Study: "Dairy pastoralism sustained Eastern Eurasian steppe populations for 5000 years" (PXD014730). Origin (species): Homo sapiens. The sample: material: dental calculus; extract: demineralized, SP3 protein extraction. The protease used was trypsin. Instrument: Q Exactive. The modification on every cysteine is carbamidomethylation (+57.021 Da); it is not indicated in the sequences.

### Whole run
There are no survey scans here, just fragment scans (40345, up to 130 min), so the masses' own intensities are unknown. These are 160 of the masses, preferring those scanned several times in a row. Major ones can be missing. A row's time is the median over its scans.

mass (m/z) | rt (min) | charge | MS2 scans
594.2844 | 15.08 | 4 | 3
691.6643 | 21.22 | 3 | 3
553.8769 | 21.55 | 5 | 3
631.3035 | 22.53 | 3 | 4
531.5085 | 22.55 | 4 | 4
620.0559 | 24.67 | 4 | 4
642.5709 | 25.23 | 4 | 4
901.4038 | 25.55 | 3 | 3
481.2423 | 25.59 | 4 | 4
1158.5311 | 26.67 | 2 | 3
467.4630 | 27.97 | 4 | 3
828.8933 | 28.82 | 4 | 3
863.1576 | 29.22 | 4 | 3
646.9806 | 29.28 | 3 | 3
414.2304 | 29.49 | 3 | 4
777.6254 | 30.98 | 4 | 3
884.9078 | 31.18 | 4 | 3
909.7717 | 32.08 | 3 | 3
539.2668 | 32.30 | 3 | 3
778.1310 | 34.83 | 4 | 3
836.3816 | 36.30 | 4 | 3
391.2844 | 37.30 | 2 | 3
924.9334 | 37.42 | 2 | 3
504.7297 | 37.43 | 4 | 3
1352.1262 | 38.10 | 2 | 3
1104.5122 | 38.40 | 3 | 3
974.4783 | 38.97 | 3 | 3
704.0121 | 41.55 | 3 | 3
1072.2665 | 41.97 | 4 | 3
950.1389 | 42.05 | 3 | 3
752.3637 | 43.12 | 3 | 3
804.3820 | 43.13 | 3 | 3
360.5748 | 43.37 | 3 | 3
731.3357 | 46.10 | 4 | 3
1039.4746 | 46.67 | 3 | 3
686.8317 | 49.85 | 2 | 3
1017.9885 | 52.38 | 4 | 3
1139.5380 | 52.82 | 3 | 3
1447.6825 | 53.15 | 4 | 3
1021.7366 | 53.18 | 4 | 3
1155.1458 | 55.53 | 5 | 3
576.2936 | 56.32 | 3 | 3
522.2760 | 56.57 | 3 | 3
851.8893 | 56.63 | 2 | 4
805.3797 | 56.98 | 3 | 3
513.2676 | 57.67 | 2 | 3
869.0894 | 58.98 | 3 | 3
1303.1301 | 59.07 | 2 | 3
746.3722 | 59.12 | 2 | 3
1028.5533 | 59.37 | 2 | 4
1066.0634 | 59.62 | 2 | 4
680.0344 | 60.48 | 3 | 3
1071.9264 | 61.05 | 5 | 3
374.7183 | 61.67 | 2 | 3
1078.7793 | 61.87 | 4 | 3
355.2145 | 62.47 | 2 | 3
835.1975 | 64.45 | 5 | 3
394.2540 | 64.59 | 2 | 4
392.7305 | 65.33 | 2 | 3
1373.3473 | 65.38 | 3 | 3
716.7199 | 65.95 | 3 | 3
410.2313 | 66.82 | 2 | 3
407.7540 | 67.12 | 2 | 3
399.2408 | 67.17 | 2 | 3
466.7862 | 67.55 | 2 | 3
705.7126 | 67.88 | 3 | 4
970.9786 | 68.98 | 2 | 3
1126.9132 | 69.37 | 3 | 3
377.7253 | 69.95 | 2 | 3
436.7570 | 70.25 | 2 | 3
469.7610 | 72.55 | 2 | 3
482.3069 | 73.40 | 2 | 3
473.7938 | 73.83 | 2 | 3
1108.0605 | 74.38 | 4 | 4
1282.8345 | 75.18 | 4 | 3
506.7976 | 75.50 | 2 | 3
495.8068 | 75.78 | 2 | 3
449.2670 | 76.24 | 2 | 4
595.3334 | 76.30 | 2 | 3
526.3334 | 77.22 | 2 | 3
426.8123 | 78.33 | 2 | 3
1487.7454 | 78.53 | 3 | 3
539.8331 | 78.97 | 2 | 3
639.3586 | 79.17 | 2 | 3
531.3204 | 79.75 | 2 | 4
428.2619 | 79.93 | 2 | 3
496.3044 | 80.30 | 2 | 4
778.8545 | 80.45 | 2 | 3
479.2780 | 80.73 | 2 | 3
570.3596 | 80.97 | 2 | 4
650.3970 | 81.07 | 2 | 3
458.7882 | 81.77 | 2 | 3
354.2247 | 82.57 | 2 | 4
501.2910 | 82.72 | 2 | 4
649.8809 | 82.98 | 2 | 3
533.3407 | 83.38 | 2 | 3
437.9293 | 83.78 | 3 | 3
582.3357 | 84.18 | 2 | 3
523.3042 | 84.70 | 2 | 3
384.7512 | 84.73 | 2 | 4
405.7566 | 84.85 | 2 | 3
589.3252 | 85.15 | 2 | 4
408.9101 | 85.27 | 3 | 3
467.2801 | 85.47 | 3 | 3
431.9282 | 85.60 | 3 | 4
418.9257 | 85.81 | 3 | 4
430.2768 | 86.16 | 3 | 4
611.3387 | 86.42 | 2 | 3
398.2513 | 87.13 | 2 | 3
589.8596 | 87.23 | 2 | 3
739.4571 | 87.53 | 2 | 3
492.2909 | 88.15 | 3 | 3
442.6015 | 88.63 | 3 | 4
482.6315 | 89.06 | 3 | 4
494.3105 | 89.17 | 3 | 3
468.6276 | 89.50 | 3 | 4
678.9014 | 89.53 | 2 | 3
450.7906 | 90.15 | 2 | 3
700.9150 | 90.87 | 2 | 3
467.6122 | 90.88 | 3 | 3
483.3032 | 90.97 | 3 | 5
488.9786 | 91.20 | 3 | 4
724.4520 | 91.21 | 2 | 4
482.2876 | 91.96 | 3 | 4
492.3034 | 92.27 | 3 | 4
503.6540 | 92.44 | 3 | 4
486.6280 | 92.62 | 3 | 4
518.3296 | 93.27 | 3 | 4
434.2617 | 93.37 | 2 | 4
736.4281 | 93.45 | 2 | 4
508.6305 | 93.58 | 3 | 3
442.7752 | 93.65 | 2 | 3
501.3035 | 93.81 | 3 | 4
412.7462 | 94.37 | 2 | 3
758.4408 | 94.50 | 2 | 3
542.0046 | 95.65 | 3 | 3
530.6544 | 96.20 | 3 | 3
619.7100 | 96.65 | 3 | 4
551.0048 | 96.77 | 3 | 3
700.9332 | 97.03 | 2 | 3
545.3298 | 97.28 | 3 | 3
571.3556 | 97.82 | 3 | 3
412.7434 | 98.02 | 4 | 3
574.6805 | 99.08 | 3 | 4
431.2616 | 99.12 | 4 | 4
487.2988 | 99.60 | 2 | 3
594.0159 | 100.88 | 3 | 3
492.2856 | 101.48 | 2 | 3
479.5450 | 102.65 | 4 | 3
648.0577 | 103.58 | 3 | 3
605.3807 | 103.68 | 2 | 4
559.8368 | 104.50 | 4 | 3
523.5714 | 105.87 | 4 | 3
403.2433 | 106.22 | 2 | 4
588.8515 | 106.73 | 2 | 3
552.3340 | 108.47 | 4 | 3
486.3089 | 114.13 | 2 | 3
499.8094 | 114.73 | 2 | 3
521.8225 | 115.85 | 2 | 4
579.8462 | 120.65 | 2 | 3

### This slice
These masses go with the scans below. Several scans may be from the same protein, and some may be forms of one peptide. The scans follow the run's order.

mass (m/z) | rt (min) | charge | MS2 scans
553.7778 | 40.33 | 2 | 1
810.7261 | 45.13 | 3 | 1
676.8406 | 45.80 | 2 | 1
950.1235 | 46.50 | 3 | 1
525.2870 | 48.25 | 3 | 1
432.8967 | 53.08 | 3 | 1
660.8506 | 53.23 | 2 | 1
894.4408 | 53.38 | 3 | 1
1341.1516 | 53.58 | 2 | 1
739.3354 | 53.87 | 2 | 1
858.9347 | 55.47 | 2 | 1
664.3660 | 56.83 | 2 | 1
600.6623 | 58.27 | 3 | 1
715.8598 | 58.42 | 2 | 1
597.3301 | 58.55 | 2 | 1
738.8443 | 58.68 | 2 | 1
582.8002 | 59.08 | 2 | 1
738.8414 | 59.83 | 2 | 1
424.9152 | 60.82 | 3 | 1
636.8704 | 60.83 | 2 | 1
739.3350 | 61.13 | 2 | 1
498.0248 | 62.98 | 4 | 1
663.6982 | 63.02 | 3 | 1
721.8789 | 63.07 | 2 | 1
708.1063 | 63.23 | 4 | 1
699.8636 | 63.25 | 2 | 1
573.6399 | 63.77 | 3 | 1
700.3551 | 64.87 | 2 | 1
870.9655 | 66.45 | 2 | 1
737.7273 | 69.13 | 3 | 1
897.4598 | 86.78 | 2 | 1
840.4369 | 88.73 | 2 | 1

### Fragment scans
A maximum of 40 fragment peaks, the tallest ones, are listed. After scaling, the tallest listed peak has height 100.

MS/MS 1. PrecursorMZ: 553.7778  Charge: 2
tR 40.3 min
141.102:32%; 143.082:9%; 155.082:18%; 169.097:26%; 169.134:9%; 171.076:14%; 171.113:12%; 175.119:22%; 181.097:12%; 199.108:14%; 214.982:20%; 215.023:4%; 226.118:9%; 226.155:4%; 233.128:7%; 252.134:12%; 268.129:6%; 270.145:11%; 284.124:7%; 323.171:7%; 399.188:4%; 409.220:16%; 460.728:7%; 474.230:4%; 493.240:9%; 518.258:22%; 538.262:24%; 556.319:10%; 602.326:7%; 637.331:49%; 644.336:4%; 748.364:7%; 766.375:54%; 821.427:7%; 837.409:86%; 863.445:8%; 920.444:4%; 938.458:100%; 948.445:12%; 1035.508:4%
Assignment: APTAQ(deam)VESFR
How sure: very high
Explained peaks: 175.119 (y1), 409.220 (y3), 538.262 (y4), 637.331 (y5), 766.375 (y6), 837.409 (y7), 938.458 (y8), 1035.508 (y9), 518.258 (y9++), 169.097 (b2), 270.145 (b3), 748.364 (y6-H2O), 920.444 (y8-H2O), 460.728 (y8-H2O++), 252.134 (b3-H2O), 323.171 (b4-H2O), 141.102 (a2), 171.113 (int(PT-CO)), 181.097 (int(PT-H2O)), 199.108 (int(PT)), 399.188 (int(PTAQ(deam)))

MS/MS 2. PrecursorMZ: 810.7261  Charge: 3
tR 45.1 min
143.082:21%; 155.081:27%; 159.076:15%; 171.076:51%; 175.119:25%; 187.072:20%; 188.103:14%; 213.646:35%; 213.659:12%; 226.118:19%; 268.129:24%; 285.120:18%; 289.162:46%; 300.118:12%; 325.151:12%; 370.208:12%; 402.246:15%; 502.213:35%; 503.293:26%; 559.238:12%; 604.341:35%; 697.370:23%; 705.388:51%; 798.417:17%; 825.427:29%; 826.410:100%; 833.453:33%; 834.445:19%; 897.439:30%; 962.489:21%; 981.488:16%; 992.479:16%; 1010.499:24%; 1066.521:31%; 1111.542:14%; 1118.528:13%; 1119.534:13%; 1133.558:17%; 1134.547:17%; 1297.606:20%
Assignment: YRITYQ(deam)PSTGEGNEQTTTIGGR
How sure: very high
Explained peaks: 175.119 (y1), 289.162 (y3), 402.246 (y4), 503.293 (y5), 604.341 (y6), 705.388 (y7), 833.453 (y8), 962.489 (y9), 1133.558 (y11), 697.370 (b5), 826.410 (b6), 1010.499 (b8), 1111.542 (b9), 1297.606 (b11), 992.479 (b8-H2O), 798.417 (a6), 159.076 (int(TG)), 187.072 (int(GE))

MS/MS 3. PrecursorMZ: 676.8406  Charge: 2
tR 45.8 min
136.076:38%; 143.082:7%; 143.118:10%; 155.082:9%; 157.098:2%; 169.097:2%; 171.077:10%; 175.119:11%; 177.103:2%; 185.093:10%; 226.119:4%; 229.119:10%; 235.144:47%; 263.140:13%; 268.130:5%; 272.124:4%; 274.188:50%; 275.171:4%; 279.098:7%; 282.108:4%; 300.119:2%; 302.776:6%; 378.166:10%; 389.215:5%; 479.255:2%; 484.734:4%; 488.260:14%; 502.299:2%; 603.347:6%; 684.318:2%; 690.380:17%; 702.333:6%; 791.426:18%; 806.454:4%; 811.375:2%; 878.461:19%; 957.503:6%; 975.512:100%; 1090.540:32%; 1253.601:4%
Assignment: VYDPSTSTLN(deam)VR
How sure: very high
Explained peaks: 175.119 (y1), 274.188 (y2), 389.215 (y3), 502.299 (y4), 603.347 (y5), 690.380 (y6), 791.426 (y7), 878.461 (y8), 975.512 (y9), 488.260 (y9++), 1090.540 (y10), 1253.601 (y11), 263.140 (b2), 378.166 (b3), 957.503 (y9-H2O), 479.255 (y9-H2O++), 235.144 (a2), 157.098 (int(PS-CO)), 185.093 (int(PS)), 229.119 (int(LN(deam))), 279.098 (int(YD)), 282.108 (int(DPS-H2O)), 300.119 (int(DPS)), 136.076 (Y immonium)

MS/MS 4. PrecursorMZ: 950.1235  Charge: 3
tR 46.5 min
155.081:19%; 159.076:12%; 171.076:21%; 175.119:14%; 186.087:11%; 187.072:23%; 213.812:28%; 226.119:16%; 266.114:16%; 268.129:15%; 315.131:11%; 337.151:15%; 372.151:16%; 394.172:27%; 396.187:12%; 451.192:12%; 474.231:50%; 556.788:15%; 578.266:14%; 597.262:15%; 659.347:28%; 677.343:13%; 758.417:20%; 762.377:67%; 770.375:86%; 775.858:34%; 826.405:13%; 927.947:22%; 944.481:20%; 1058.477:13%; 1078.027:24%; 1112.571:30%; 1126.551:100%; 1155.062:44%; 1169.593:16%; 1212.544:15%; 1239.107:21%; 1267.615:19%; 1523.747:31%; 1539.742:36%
Assignment: unidentified

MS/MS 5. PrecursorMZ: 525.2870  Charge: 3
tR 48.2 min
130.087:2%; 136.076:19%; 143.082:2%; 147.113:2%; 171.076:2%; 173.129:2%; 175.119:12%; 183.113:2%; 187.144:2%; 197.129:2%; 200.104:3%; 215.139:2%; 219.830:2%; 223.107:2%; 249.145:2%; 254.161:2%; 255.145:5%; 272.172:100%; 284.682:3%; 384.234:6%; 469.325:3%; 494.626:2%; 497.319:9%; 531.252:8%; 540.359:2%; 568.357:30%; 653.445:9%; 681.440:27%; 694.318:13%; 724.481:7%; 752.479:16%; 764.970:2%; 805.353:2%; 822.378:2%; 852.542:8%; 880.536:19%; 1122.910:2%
Assignment: RVQIALAQYSGDPR
How sure: very high
Explained peaks: 175.119 (y1), 272.172 (y2), 531.252 (y5), 694.318 (y6), 822.378 (y7), 384.234 (b3), 497.319 (b4), 568.357 (b5), 284.682 (b5++), 681.440 (b6), 752.479 (b7), 880.536 (b8), 254.161 (y2-H2O), 255.145 (y2-NH3), 805.353 (y7-NH3), 469.325 (a4), 540.359 (a5), 653.445 (a6), 724.481 (a7), 852.542 (a8), 200.104 (int(AQ)), 136.076 (Y immonium)

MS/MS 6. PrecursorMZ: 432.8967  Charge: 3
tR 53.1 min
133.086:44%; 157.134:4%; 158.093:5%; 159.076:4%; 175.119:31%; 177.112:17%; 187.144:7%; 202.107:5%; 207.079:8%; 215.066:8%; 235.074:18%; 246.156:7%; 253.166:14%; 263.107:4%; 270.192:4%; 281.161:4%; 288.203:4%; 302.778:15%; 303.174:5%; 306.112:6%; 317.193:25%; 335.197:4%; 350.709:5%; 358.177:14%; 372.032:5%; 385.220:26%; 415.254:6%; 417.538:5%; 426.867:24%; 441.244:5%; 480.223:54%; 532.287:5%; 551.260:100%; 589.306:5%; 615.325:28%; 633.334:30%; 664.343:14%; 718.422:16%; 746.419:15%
Assignment: LRDFTLAM(diox)AAR
How sure: high
Explained peaks: 175.119 (y1), 246.156 (y2), 317.193 (y3), 480.223 (y4), 551.260 (y5), 664.343 (y6), 270.192 (b2), 385.220 (b3), 532.287 (b4), 633.334 (b5), 746.419 (b6), 158.093 (y1-NH3), 253.166 (b2-NH3), 615.325 (b5-H2O), 718.422 (a6), 207.079 (int(AM(diox)-CO)), 235.074 (int(AM(diox))), 306.112 (int(AM(diox)A))

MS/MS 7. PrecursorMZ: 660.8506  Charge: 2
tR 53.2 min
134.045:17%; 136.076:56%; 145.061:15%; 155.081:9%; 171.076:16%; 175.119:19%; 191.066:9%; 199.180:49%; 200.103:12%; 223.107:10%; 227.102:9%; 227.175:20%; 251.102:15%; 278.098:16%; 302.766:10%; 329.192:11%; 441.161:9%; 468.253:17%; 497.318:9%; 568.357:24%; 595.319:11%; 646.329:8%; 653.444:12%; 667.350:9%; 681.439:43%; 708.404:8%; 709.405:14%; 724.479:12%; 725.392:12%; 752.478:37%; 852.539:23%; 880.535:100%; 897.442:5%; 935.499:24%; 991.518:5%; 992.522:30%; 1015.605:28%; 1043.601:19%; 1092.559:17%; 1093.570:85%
Compared with scan 5, the neutral mass is about 253.15 Da lighter. The peaks in common include that scan's b4, b5, b6, b7 and b8. Moved by the same mass: scan 5's y5 to 278.098 (y3 here), y6 to 441.161 (y4 here).
Assignment: RVQIALAQYSGD
How sure: very high
Explained peaks: 134.045 (y1), 191.066 (y2), 278.098 (y3), 441.161 (y4), 497.318 (b4), 568.357 (b5), 681.439 (b6), 752.478 (b7), 880.535 (b8), 1043.601 (b9), 653.444 (a6), 724.479 (a7), 852.539 (a8), 1015.605 (a9), 136.076 (Y immonium)

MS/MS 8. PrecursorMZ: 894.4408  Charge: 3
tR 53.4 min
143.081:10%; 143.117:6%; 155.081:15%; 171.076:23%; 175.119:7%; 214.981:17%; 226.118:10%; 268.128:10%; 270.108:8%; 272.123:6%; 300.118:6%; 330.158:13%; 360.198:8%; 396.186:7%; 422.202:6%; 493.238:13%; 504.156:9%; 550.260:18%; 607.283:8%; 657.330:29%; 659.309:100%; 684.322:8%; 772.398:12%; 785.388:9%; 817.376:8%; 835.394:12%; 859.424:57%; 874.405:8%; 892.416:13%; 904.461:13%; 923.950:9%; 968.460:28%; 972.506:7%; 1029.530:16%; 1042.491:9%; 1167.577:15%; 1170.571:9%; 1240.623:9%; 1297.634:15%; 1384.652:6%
Assignment: GDIGPP(ox)GPQGPP(ox)GPQGPNGLSIP(ox)GEQGR
How sure: very low
Explained peaks: 175.119 (y1), 360.198 (y3), 659.309 (y6), 330.158 (y6++), 772.398 (y7), 859.424 (y8), 972.506 (y9), 1029.530 (y10), 1240.623 (y12), 1297.634 (y13), 923.950 (y19++), 835.394 (b9), 892.416 (b10), 1384.652 (b15), 268.128 (b3-H2O), 422.202 (b5-H2O), 817.376 (b9-H2O), 874.405 (b10-H2O), 143.081 (int(P(ox)G-CO)), 155.081 (int(GP)), 171.076 (int(P(ox)G)), 226.118 (int(PQ)), 300.118 (int(P(ox)GE)), 396.186 (int(P(ox)GPQ)), 493.238 (int(PP(ox)GPQ)), 550.260 (int(PP(ox)GPQG))

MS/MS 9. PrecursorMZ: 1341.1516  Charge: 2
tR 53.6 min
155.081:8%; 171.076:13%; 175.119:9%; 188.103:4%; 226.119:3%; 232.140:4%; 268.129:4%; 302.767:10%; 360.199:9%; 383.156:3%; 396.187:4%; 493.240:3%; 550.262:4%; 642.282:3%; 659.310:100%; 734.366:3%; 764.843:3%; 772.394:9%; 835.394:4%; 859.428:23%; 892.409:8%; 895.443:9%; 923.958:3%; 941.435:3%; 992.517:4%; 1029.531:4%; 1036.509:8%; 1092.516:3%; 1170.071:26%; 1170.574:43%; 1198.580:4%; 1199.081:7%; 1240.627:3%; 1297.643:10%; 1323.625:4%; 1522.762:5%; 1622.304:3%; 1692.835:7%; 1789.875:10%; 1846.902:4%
Assignment: GDIGPP(ox)GPQGPP(ox)GPQGPNGLSIP(ox)GEQGR
How sure: moderate
Also possible: GDIGP(ox)PGPQGPP(ox)GPQGPNGLSIP(ox)GEQGR (very low)
Localization is not certain.
Explained peaks for the first candidate: 175.119 (y1), 232.140 (y2), 360.199 (y3), 659.310 (y6), 772.394 (y7), 859.428 (y8), 1029.531 (y10), 1240.627 (y12), 1297.643 (y13), 1522.762 (y15), 1692.835 (y17), 1789.875 (y18), 895.443 (y18++), 1846.902 (y19), 923.958 (y19++), 1036.509 (y21++), 1170.071 (y24++), 1198.580 (y25++), 835.394 (b9), 892.409 (b10), 642.282 (y6-NH3), 268.129 (b3-H2O), 155.081 (int(GP)), 171.076 (int(P(ox)G)), 226.119 (int(PQ)), 396.187 (int(P(ox)GPQ)), 493.240 (int(PP(ox)GPQ)), 550.262 (int(PP(ox)GPQG)), 1170.574 (y24++ 13C), 1199.081 (y25++ 13C)

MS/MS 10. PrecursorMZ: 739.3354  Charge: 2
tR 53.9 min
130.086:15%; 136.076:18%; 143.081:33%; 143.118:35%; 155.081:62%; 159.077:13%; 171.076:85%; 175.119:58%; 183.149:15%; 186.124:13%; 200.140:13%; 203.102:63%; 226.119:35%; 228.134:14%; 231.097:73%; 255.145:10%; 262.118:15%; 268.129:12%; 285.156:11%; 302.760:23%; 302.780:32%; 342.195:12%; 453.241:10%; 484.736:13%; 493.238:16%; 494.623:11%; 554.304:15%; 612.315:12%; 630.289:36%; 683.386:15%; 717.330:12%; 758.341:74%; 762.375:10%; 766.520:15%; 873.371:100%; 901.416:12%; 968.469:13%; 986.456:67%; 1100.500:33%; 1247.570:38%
Assignment: TEFNLN(deam)QYYQ(deam)R
How sure: high
Explained peaks: 175.119 (y1), 630.289 (y4), 758.341 (y5), 873.371 (y6), 986.456 (y7), 1100.500 (y8), 1247.570 (y9), 231.097 (b2), 203.102 (a2), 200.140 (int(NL-CO)), 228.134 (int(NL)), 262.118 (int(FN)), 136.076 (Y immonium)

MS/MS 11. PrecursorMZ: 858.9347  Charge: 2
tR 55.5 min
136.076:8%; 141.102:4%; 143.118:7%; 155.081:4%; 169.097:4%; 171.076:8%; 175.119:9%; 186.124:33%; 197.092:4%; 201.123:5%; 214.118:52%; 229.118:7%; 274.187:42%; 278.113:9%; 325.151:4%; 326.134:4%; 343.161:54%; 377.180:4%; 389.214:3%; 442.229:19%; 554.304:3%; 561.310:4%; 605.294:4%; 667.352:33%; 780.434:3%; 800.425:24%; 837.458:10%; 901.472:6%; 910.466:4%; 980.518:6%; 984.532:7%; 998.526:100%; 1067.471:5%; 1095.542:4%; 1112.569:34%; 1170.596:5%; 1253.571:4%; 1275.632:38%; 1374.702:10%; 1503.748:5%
Assignment: NVQ(deam)VYNPTPNSLDVR
How sure: very high
Explained peaks: 175.119 (y1), 274.187 (y2), 389.214 (y3), 800.425 (y7), 901.472 (y8), 998.526 (y9), 1112.569 (y10), 1275.632 (y11), 1374.702 (y12), 1503.748 (y13), 214.118 (b2), 343.161 (b3), 442.229 (b4), 605.294 (b5), 980.518 (y9-H2O), 1095.542 (y10-NH3), 197.092 (b2-NH3), 325.151 (b3-H2O), 326.134 (b3-NH3), 186.124 (a2), 201.123 (int(SL)), 229.118 (int(VQ(deam))), 278.113 (int(YN)), 377.180 (int(VYN)), 136.076 (Y immonium)

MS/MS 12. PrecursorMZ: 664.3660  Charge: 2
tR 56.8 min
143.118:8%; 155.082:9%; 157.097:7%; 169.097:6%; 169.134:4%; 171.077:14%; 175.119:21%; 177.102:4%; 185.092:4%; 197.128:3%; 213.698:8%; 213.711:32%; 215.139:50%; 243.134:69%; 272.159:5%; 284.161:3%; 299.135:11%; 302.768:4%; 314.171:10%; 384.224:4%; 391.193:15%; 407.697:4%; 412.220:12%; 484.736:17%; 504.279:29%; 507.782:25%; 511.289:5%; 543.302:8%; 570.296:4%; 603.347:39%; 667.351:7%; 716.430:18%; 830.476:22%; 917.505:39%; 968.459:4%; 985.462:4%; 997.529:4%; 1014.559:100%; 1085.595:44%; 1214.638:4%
Assignment: LEAPSNLVISER
How sure: very high
Explained peaks: 175.119 (y1), 391.193 (y3), 504.279 (y4), 603.347 (y5), 716.430 (y6), 830.476 (y7), 917.505 (y8), 1014.559 (y9), 507.782 (y9++), 1085.595 (y10), 543.302 (y10++), 1214.638 (y11), 243.134 (b2), 314.171 (b3), 997.529 (y9-NH3), 215.139 (a2), 157.097 (int(PS-CO)), 169.097 (int(AP)), 185.092 (int(PS)), 299.135 (int(PSN)), 412.220 (int(PSNL)), 511.289 (int(PSNLV))

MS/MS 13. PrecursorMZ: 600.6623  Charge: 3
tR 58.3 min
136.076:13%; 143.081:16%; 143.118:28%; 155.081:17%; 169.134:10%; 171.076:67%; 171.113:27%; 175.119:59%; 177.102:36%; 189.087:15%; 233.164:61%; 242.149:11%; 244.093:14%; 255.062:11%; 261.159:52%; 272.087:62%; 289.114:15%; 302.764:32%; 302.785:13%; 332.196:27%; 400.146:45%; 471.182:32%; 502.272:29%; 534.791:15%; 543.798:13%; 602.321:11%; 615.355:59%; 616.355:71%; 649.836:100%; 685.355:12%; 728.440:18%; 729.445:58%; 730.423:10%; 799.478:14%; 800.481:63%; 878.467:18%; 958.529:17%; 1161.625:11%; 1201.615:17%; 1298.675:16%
Assignment: LFAVAPN(deam)QN(deam)LKEQGLR
How sure: high
Also possible: LFAVAPNQ(deam)N(deam)LKEQGLR (very low)
Localization is not certain.
Explained peaks for the first candidate: 175.119 (y1), 602.321 (y5), 730.423 (y6), 958.529 (y8), 543.798 (y9++), 1201.615 (y10), 1298.675 (y11), 649.836 (y11++), 685.355 (y12++), 261.159 (b2), 332.196 (b3), 534.791 (y9-H2O++), 233.164 (a2), 242.149 (int(AVA))

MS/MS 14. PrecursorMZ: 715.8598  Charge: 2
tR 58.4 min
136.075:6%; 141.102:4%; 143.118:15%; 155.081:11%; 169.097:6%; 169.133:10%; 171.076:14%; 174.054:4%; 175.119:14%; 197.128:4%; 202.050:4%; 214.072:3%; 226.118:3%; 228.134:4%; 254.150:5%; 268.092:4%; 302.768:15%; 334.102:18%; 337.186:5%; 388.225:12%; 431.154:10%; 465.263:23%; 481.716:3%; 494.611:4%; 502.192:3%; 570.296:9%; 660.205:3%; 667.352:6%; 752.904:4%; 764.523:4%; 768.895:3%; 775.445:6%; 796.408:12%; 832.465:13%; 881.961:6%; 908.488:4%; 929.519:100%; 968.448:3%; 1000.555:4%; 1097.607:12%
Assignment: W(diox)DPAPGPVLQYR
How sure: high
Explained peaks: 175.119 (y1), 775.445 (y6), 388.225 (y6++), 832.465 (y7), 929.519 (y8), 465.263 (y8++), 1000.555 (y9), 1097.607 (y10), 334.102 (b2), 431.154 (b3), 502.192 (b4), 141.102 (int(PA-CO)), 155.081 (int(PG)), 169.097 (int(PA)), 169.133 (int(PV-CO)), 197.128 (int(PV)), 226.118 (int(APG)), 254.150 (int(GPV)), 136.075 (Y immonium)

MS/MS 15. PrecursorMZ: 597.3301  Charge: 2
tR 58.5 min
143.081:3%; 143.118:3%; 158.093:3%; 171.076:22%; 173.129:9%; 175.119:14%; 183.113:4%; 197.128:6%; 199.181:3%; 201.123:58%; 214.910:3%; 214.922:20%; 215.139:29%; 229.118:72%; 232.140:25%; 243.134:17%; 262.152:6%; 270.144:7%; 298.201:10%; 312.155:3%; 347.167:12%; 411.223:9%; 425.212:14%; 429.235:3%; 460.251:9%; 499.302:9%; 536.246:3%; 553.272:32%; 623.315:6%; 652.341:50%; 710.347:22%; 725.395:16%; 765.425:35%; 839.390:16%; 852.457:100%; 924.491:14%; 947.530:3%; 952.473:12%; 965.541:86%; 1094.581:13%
Assignment: VQ(deam)ISLVQYSR
How sure: very high
Explained peaks: 175.119 (y1), 262.152 (y2), 425.212 (y3), 553.272 (y4), 652.341 (y5), 765.425 (y6), 852.457 (y7), 965.541 (y8), 1094.581 (y9), 229.118 (b2), 429.235 (b4), 158.093 (y1-NH3), 536.246 (y4-NH3), 947.530 (y8-H2O), 411.223 (b4-H2O), 201.123 (a2), 215.139 (int(Q(deam)I-CO)), 243.134 (int(Q(deam)I))

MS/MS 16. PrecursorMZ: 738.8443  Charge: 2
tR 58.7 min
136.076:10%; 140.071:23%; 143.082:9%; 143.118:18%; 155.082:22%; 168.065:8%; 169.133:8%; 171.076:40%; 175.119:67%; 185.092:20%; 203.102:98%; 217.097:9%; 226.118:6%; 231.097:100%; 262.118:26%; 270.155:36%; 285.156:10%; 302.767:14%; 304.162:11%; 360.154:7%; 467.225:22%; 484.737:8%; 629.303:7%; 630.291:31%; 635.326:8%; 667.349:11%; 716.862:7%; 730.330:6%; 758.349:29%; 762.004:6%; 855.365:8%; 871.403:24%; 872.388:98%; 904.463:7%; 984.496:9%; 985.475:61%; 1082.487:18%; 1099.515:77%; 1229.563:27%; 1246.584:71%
Relative to scan 10, this peptide measures about 0.98 Da lighter. Recurring here: that scan's b2, y1, y4 and y5. Shifted by that mass: that scan's y6 to 872.388, y7 to 985.475, y8 to 1099.515, y9 to 1246.584.
Assignment: TEFNLNQYYQ(deam)R
How sure: very high
Explained peaks: 175.119 (y1), 304.162 (y2), 467.225 (y3), 630.291 (y4), 758.349 (y5), 872.388 (y6), 985.475 (y7), 1099.515 (y8), 1246.584 (y9), 231.097 (b2), 855.365 (y6-NH3), 1082.487 (y8-NH3), 1229.563 (y9-NH3), 360.154 (b3-H2O), 203.102 (a2), 730.330 (precursor-NH3++), 262.118 (int(FN)), 136.076 (Y immonium)

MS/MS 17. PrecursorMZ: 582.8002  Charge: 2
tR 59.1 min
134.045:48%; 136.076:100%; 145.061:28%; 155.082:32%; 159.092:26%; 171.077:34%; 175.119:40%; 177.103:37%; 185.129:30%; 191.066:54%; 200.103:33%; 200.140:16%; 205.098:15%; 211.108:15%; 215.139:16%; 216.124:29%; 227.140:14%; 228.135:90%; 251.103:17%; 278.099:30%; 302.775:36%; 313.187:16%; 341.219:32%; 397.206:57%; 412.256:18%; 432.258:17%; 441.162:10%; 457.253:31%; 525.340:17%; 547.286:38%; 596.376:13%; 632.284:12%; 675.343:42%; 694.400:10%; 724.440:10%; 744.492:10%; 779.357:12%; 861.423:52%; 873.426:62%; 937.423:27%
Against scan 7, the neutral mass is about 156.10 Da lighter. Shared peaks include that scan's y1, y2, y3 and y4. Shifted by that mass: that scan's b4 to 341.219 (b3 here), b5 to 412.256 (b4 here), b6 to 525.340 (b5 here), b7 to 596.376 (b6 here), b8 to 724.440 (b7 here).
Assignment: VQIALAQYSGD
How sure: very high
Explained peaks: 134.045 (y1), 191.066 (y2), 278.099 (y3), 441.162 (y4), 228.135 (b2), 341.219 (b3), 412.256 (b4), 525.340 (b5), 596.376 (b6), 724.440 (b7), 211.108 (b2-NH3), 200.140 (a2), 313.187 (int(QIA)), 136.076 (Y immonium)

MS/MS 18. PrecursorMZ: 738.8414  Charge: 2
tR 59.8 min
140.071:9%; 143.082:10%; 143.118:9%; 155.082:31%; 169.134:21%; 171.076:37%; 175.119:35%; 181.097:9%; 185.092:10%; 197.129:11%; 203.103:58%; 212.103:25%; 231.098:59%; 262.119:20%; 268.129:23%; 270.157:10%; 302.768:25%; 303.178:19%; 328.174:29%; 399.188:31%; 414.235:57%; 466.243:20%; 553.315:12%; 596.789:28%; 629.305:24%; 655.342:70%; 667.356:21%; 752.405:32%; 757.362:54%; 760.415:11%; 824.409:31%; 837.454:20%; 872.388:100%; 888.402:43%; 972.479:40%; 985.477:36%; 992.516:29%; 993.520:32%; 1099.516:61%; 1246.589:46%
The same precursor as scan 16. A modification may sit on another residue here, which would move the fragments between the two sites. Shared peaks include scan 16's b2, y1, y6, y7, y8 and y9.
Assignment: TEFNLN(deam)QYYQR
How sure: very high
Explained peaks: 175.119 (y1), 303.178 (y2), 466.243 (y3), 629.305 (y4), 757.362 (y5), 872.388 (y6), 985.477 (y7), 1099.516 (y8), 1246.589 (y9), 231.098 (b2), 203.103 (a2), 262.119 (int(FN))

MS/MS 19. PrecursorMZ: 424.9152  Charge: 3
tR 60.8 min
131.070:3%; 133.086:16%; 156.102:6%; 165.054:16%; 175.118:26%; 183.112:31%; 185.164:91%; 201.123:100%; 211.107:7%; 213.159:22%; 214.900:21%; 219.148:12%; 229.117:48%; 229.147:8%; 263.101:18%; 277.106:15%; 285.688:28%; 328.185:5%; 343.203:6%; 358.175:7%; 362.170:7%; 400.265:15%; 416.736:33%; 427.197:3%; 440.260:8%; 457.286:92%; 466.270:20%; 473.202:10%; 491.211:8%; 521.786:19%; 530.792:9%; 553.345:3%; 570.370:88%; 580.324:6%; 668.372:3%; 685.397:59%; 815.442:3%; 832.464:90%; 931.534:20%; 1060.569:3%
Assignment: IVEVFDIGPKR
How sure: very high
Explained peaks: 175.118 (y1), 400.265 (y3), 457.286 (y4), 229.147 (y4++), 570.370 (y5), 285.688 (y5++), 685.397 (y6), 343.203 (y6++), 832.464 (y7), 416.736 (y7++), 931.534 (y8), 466.270 (y8++), 1060.569 (y9), 530.792 (y9++), 580.324 (y10++), 213.159 (b2), 440.260 (y4-NH3), 553.345 (y5-NH3), 668.372 (y6-NH3), 815.442 (y7-NH3), 521.786 (y9-H2O++), 185.164 (a2), 201.123 (int(VE-CO)), 211.107 (int(VE-H2O)), 229.117 (int(VE)), 263.101 (int(FD)), 328.185 (int(VEV)), 362.170 (int(VFD)), 491.211 (int(EVFD))

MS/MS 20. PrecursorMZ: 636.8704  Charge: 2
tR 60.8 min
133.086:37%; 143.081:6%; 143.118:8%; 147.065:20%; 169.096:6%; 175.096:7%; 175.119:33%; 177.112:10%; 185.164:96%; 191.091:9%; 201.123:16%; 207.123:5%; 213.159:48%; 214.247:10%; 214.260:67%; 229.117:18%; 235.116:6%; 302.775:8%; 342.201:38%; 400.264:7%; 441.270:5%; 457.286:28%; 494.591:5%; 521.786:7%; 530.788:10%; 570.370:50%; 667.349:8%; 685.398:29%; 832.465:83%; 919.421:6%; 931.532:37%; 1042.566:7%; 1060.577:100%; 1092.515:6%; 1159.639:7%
The same neutral mass as scan 19, in a different charge state and at about the same time. Shared peaks include scan 19's y3, y4, y5, y6, y7, y8, y9 and y9++.
Assignment: IVEVFDIGPKR
How sure: very high
Explained peaks: 175.119 (y1), 400.264 (y3), 457.286 (y4), 570.370 (y5), 685.398 (y6), 832.465 (y7), 931.532 (y8), 1060.577 (y9), 530.788 (y9++), 1159.639 (y10), 213.159 (b2), 342.201 (b3), 441.270 (b4), 1042.566 (y9-H2O), 521.786 (y9-H2O++), 185.164 (a2), 201.123 (int(VE-CO)), 229.117 (int(VE))

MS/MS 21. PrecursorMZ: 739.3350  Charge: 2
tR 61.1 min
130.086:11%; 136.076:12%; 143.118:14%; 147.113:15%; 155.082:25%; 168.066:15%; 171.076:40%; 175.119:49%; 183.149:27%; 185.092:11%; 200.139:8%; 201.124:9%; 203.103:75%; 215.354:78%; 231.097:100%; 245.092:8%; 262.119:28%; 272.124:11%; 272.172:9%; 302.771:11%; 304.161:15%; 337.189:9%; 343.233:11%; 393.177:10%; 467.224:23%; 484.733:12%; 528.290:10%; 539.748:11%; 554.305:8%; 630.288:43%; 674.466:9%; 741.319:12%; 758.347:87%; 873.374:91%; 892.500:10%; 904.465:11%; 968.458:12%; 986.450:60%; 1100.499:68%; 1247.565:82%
The same precursor as scan 10, but 7 min later. The peaks in common include scan 10's b2, y1, y4, y5, y6, y7, y8 and y9.
Assignment: TEFNLN(deam)QYYQ(deam)R
How sure: very high
Explained peaks: 175.119 (y1), 304.161 (y2), 467.224 (y3), 630.288 (y4), 758.347 (y5), 873.374 (y6), 986.450 (y7), 1100.499 (y8), 1247.565 (y9), 231.097 (b2), 741.319 (y5-NH3), 203.103 (a2), 262.119 (int(FN)), 136.076 (Y immonium)

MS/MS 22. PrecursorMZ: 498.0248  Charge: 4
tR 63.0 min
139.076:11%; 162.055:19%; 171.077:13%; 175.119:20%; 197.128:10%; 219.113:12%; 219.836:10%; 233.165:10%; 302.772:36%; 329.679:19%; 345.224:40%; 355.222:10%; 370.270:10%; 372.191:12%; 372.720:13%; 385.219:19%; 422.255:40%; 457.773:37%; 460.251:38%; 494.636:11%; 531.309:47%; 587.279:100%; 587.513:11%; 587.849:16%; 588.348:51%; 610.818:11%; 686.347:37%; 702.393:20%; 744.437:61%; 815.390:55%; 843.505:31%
Assignment: LRN(deam)SDVEIFAVGVKDAVR
How sure: high
Explained peaks: 175.119 (y1), 345.224 (y3), 460.251 (y4), 588.348 (y5), 744.437 (y7), 372.720 (y7++), 843.505 (y8), 422.255 (y8++), 457.773 (y9++), 531.309 (y10++), 587.849 (y11++), 385.219 (b3), 587.279 (b5), 686.347 (b6), 815.390 (b7), 219.113 (int(FA))

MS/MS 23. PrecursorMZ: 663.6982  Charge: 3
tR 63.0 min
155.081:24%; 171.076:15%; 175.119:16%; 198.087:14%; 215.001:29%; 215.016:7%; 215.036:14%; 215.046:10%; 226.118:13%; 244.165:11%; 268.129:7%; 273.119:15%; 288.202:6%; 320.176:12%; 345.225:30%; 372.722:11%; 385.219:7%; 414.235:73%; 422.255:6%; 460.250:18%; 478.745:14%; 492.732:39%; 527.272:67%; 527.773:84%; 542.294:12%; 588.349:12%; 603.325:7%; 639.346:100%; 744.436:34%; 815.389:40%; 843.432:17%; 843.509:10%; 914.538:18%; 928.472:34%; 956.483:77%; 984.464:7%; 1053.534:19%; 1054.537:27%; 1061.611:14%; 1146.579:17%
Same neutral mass as scan 22, at another charge and at about the same time. Shared peaks include scan 22's y1, y3, y4, y5, y7, y7++, y8 and y8++.
Assignment: LRN(deam)SDVEIFAVGVKDAVR
How sure: high
Explained peaks: 175.119 (y1), 345.225 (y3), 460.250 (y4), 588.349 (y5), 744.436 (y7), 372.722 (y7++), 843.509 (y8), 422.255 (y8++), 914.538 (y9), 1061.611 (y10), 385.219 (b3), 815.389 (b7), 928.472 (b8), 1146.579 (b10), 414.235 (int(VKDA))

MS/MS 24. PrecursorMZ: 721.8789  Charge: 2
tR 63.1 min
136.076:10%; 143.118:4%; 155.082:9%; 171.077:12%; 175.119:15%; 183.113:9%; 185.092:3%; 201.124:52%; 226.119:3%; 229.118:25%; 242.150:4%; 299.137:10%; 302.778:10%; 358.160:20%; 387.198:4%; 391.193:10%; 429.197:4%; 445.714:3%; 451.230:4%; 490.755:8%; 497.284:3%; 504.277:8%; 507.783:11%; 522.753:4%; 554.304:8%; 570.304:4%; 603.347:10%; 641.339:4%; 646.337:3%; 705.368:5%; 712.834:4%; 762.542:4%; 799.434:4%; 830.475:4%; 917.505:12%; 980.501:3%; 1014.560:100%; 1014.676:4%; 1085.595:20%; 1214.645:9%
Relative to scan 12, the neutral mass is about 115.03 Da heavier. The peaks in common include scan 12's y4, y5, y7, y8, y9, y9++, y10 and y11. Moved by the same mass: scan 12's b2 to 358.160 (b3 here), b3 to 429.197 (b4 here).
Assignment: DLEAPSNLVISER
How sure: very high
Explained peaks: 175.119 (y1), 391.193 (y3), 504.277 (y4), 603.347 (y5), 830.475 (y7), 917.505 (y8), 1014.560 (y9), 507.783 (y9++), 1085.595 (y10), 1214.645 (y11), 229.118 (b2), 358.160 (b3), 429.197 (b4), 201.124 (a2), 185.092 (int(PS)), 299.137 (int(PSN))

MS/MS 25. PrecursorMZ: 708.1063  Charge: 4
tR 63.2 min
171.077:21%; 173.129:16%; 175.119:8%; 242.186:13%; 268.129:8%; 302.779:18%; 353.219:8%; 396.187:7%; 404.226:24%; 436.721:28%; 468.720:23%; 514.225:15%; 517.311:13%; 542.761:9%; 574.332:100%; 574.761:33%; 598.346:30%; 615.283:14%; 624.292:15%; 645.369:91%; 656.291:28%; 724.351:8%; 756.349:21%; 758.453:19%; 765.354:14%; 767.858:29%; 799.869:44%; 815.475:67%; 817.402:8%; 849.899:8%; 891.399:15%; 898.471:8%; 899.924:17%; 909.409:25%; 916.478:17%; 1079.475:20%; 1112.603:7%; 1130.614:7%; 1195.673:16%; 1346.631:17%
Assignment: LKPDTPYTITVSSLYPDGEGGRM(ox)TGR with an M+2 precursor
How sure: high
Explained peaks: 175.119 (y1), 468.720 (y9++), 574.761 (y11++), 656.291 (y12++), 756.349 (y14++), 799.869 (y15++), 899.924 (y17++), 242.186 (b2), 916.478 (b8), 1130.614 (b10), 436.721 (y9-CH4SO++), 542.761 (y11-CH4SO++), 624.292 (y12-CH4SO++), 724.351 (y14-CH4SO++), 898.471 (b8-H2O), 1112.603 (b10-H2O)

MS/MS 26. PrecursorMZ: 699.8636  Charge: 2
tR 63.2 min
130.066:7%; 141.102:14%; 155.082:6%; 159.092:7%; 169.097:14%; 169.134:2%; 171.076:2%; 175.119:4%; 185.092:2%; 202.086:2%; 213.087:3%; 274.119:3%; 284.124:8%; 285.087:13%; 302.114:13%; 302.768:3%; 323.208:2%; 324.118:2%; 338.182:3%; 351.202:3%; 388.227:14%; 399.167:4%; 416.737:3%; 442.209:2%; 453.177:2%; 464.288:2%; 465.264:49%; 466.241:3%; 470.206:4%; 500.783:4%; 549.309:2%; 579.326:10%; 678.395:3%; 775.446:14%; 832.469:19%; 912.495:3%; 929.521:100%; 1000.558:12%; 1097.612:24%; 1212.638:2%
Against scan 14, the neutral mass is about 31.99 Da lighter. Recurring here: that scan's y1, y6, y6++, y7, y8, y8++, y9 and y10. Shifted by that mass: scan 14's b2 to 302.114, b3 to 399.167, b4 to 470.206.
Assignment: WDPAPGPVLQYR
How sure: very high
Explained peaks: 175.119 (y1), 338.182 (y2), 466.241 (y3), 579.326 (y4), 678.395 (y5), 775.446 (y6), 388.227 (y6++), 832.469 (y7), 416.737 (y7++), 929.521 (y8), 465.264 (y8++), 1000.558 (y9), 500.783 (y9++), 1097.612 (y10), 549.309 (y10++), 1212.638 (y11), 302.114 (b2), 399.167 (b3), 470.206 (b4), 912.495 (y8-NH3), 274.119 (a2), 442.209 (a4), 141.102 (int(PA-CO)), 155.082 (int(PG)), 169.097 (int(PA)), 185.092 (int(DP-CO)), 213.087 (int(DP)), 284.124 (int(DPA)), 351.202 (int(PGPV)), 464.288 (int(PGPVL)), 159.092 (W immonium)

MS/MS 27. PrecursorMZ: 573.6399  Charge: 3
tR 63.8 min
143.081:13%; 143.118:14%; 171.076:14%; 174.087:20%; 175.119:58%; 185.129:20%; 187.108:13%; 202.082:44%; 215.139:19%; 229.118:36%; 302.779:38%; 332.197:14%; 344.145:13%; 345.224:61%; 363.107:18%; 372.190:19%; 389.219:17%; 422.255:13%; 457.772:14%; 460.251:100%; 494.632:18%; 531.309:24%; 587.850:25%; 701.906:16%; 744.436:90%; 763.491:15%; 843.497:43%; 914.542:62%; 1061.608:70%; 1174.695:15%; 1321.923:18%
Against scan 22, the neutral mass is about 270.17 Da lighter. The peaks in common include that scan's y3, y4, y7, y8, y8++, y9++, y10++ and y11++.
Assignment: NSDVEIFAVGVKDAVR
How sure: very high
Explained peaks: 175.119 (y1), 345.224 (y3), 460.251 (y4), 744.436 (y7), 843.497 (y8), 422.255 (y8++), 914.542 (y9), 457.772 (y9++), 1061.608 (y10), 531.309 (y10++), 1174.695 (y11), 587.850 (y11++), 701.906 (y13++), 202.082 (b2), 174.087 (a2), 229.118 (int(VE)), 332.197 (int(IFA)), 344.145 (int(DVE))

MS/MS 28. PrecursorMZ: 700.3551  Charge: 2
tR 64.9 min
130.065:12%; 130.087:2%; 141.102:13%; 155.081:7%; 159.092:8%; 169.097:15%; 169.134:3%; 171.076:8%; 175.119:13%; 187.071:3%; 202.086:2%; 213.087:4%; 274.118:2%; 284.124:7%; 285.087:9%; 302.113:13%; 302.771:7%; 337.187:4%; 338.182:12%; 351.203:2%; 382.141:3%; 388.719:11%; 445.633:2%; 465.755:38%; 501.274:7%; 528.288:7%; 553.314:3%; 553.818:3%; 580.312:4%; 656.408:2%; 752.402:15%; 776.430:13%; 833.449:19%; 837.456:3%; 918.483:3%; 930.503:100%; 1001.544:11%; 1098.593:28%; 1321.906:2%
Relative to scan 26, this peptide measures about 0.98 Da heavier. Shared peaks include scan 26's b2, y1 and y2. Shifted by that mass, divided by the ion's charge: scan 26's y4 to 580.312, y6 to 776.430, y6++ to 388.719, y7 to 833.449, y8 to 930.503.
Assignment: WDPAPGPVLQ(deam)YR
How sure: very high
Explained peaks: 175.119 (y1), 338.182 (y2), 580.312 (y4), 776.430 (y6), 388.719 (y6++), 833.449 (y7), 930.503 (y8), 465.755 (y8++), 1001.544 (y9), 501.274 (y9++), 1098.593 (y10), 302.113 (b2), 274.118 (a2), 141.102 (int(PA-CO)), 155.081 (int(PG)), 169.097 (int(PA)), 213.087 (int(DP)), 284.124 (int(DPA)), 351.203 (int(PGPV)), 159.092 (W immonium)

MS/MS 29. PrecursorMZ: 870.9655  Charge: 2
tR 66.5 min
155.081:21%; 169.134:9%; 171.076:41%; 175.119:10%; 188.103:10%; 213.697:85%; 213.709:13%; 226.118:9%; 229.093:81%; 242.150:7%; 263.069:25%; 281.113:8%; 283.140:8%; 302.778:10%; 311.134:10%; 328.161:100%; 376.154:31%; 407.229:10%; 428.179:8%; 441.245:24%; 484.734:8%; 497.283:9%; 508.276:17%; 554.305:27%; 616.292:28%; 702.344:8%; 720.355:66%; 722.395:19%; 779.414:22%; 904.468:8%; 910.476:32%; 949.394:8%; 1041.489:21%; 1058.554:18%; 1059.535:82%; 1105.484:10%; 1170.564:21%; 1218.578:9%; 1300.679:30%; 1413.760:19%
Assignment: NNVILQPLQ(deam)PDTPYK
How sure: high
Explained peaks: 407.229 (y3), 508.276 (y4), 720.355 (y6), 1059.535 (y9), 1300.679 (y11), 1413.760 (y12), 229.093 (b2), 328.161 (b3), 441.245 (b4), 702.344 (y6-H2O), 1170.564 (y10-NH3), 311.134 (b3-NH3), 226.118 (int(QP)), 242.150 (int(LQ))

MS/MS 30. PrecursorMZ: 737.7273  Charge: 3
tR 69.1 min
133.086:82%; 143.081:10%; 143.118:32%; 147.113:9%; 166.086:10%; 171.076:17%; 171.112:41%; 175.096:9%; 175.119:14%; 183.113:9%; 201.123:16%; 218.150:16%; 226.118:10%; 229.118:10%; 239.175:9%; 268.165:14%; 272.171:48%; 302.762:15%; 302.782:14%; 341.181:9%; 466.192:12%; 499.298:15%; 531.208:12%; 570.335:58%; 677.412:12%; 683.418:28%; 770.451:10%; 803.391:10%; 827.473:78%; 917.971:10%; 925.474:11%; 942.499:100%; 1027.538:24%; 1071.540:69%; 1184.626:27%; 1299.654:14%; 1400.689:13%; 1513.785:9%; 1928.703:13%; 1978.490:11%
Assignment: LGLGN(deam)NKITDIEN(deam)GSLANIPR
How sure: low
Also possible: LGLGNN(deam)KITDIEN(deam)GSLANIPR (low)
Localization is not certain.
Explained peaks for the first candidate: 175.119 (y1), 272.171 (y2), 499.298 (y4), 570.335 (y5), 683.418 (y6), 770.451 (y7), 827.473 (y8), 942.499 (y9), 1071.540 (y10), 1184.626 (y11), 1299.654 (y12), 1400.689 (y13), 1513.785 (y14), 171.112 (b2), 1027.538 (b10), 925.474 (y9-NH3), 341.181 (b7-NH3++), 143.118 (a2), 183.113 (int(SL-H2O)), 201.123 (int(SL)), 229.118 (int(DI))

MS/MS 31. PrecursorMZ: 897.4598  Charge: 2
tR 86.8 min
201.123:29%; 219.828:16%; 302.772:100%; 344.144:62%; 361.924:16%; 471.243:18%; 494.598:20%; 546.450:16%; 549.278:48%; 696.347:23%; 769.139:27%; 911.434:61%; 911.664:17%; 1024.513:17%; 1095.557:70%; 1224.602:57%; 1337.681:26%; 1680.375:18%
Assignment: VEDIIEAINTFPYRGG
How sure: very high
Explained peaks: 549.278 (y5), 696.347 (y6), 911.434 (y8), 1024.513 (y9), 1095.557 (y10), 1224.602 (y11), 1337.681 (y12), 344.144 (b3), 201.123 (a2), 471.243 (int(EDII))

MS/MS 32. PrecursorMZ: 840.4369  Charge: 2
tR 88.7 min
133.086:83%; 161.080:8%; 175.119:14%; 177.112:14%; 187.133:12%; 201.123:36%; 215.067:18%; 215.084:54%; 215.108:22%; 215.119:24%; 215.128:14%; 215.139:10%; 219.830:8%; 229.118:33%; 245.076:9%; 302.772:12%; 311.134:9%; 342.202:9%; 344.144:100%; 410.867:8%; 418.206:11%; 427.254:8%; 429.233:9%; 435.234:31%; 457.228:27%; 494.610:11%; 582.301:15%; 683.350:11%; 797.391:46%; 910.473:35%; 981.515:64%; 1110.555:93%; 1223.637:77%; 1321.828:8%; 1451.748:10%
Compared with scan 31, the neutral mass is about 114.05 Da lighter. Recurring here: that scan's b3. Shifted by that mass: that scan's y5 to 435.234 (y3 here), y6 to 582.301 (y4 here), y8 to 797.391 (y6 here), y9 to 910.473 (y7 here), y10 to 981.515 (y8 here).
Assignment: VEDIIEAINTFPYR
How sure: very high
Explained peaks: 175.119 (y1), 435.234 (y3), 582.301 (y4), 683.350 (y5), 797.391 (y6), 910.473 (y7), 981.515 (y8), 1110.555 (y9), 1223.637 (y10), 1451.748 (y12), 229.118 (b2), 344.144 (b3), 457.228 (b4), 418.206 (y3-NH3), 201.123 (a2), 429.233 (a4), 245.076 (int(ED)), 342.202 (int(DII)), 427.254 (int(IIEA))

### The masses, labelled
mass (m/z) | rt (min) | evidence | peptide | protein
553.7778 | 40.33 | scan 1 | APTAQ(deam)VESFR | TNC
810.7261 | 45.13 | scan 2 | YRITYQ(deam)PSTGEGNEQTTTIGGR | COL12A1
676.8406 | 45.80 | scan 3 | VYDPSTSTLN(deam)VR | COL12A1
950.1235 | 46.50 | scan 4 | unknown | -
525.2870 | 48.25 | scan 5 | RVQIALAQYSGDPR | COL12A1
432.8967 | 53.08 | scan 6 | LRDFTLAM(diox)AAR | OLFML3
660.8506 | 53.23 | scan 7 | RVQIALAQYSGD | COL12A1
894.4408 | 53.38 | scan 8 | GDIGPP(ox)GPQGPP(ox)GPQGPNGLSIP(ox)GEQGR (only a guess) | COL12A1, if the peptide is right
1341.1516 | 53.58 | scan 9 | GDIGPP(ox)GPQGPP(ox)GPQGPNGLSIP(ox)GEQGR (uncertain) | COL12A1, if the peptide is right
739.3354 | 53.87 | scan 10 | TEFNLN(deam)QYYQ(deam)R | COL12A1
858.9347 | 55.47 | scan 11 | NVQ(deam)VYNPTPNSLDVR | COL12A1
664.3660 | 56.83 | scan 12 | LEAPSNLVISER | COL12A1
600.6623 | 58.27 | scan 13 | LFAVAPN(deam)QN(deam)LKEQGLR (site uncertain) | COL6A2
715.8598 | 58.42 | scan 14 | W(diox)DPAPGPVLQYR | COL12A1
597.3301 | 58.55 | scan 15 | VQ(deam)ISLVQYSR | COL12A1
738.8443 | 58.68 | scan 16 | TEFNLNQYYQ(deam)R | COL12A1
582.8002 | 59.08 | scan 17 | VQIALAQYSGD | COL12A1
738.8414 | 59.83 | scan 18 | TEFNLN(deam)QYYQR | COL12A1
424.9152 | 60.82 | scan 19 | IVEVFDIGPKR | COL12A1
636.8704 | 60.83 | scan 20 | IVEVFDIGPKR | COL12A1
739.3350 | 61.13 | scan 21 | TEFNLN(deam)QYYQ(deam)R | COL12A1
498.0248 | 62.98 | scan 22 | LRN(deam)SDVEIFAVGVKDAVR | COL12A1
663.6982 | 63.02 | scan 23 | LRN(deam)SDVEIFAVGVKDAVR | COL12A1
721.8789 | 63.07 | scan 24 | DLEAPSNLVISER | COL12A1
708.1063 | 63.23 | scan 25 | LKPDTPYTITVSSLYPDGEGGRM(ox)TGR with an M+2 precursor | COL12A1
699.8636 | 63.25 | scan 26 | WDPAPGPVLQYR | COL12A1
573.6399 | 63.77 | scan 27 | NSDVEIFAVGVKDAVR | COL12A1
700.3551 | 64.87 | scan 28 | WDPAPGPVLQ(deam)YR | COL12A1
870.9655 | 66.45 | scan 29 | NNVILQPLQ(deam)PDTPYK | COL12A1
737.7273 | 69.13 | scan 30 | LGLGN(deam)NKITDIEN(deam)GSLANIPR (site uncertain) | ASPN
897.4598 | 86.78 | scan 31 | VEDIIEAINTFPYRGG | COL12A1
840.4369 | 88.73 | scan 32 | VEDIIEAINTFPYR | COL12A1

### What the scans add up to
- Scans 2, 3, 5, 7, 10, 11, 12, 14, 15, 16, 17, 18, 19, 20, 21, 22, 23, 24, 25, 26, 27, 28, 29, 31 and 32: 18 peptides of Collagen alpha-1(XII) chain (COL12A1, Q99715). These scans cover residues 190-200, 477-486, 500-515, 564-581, 1225-1248, 1384-1396, 1783-1804, 1813-1838, 1852-1863, 1939-1965 and 2078-2092 of its 3063 residues. Scans 8 and 9 may belong here too.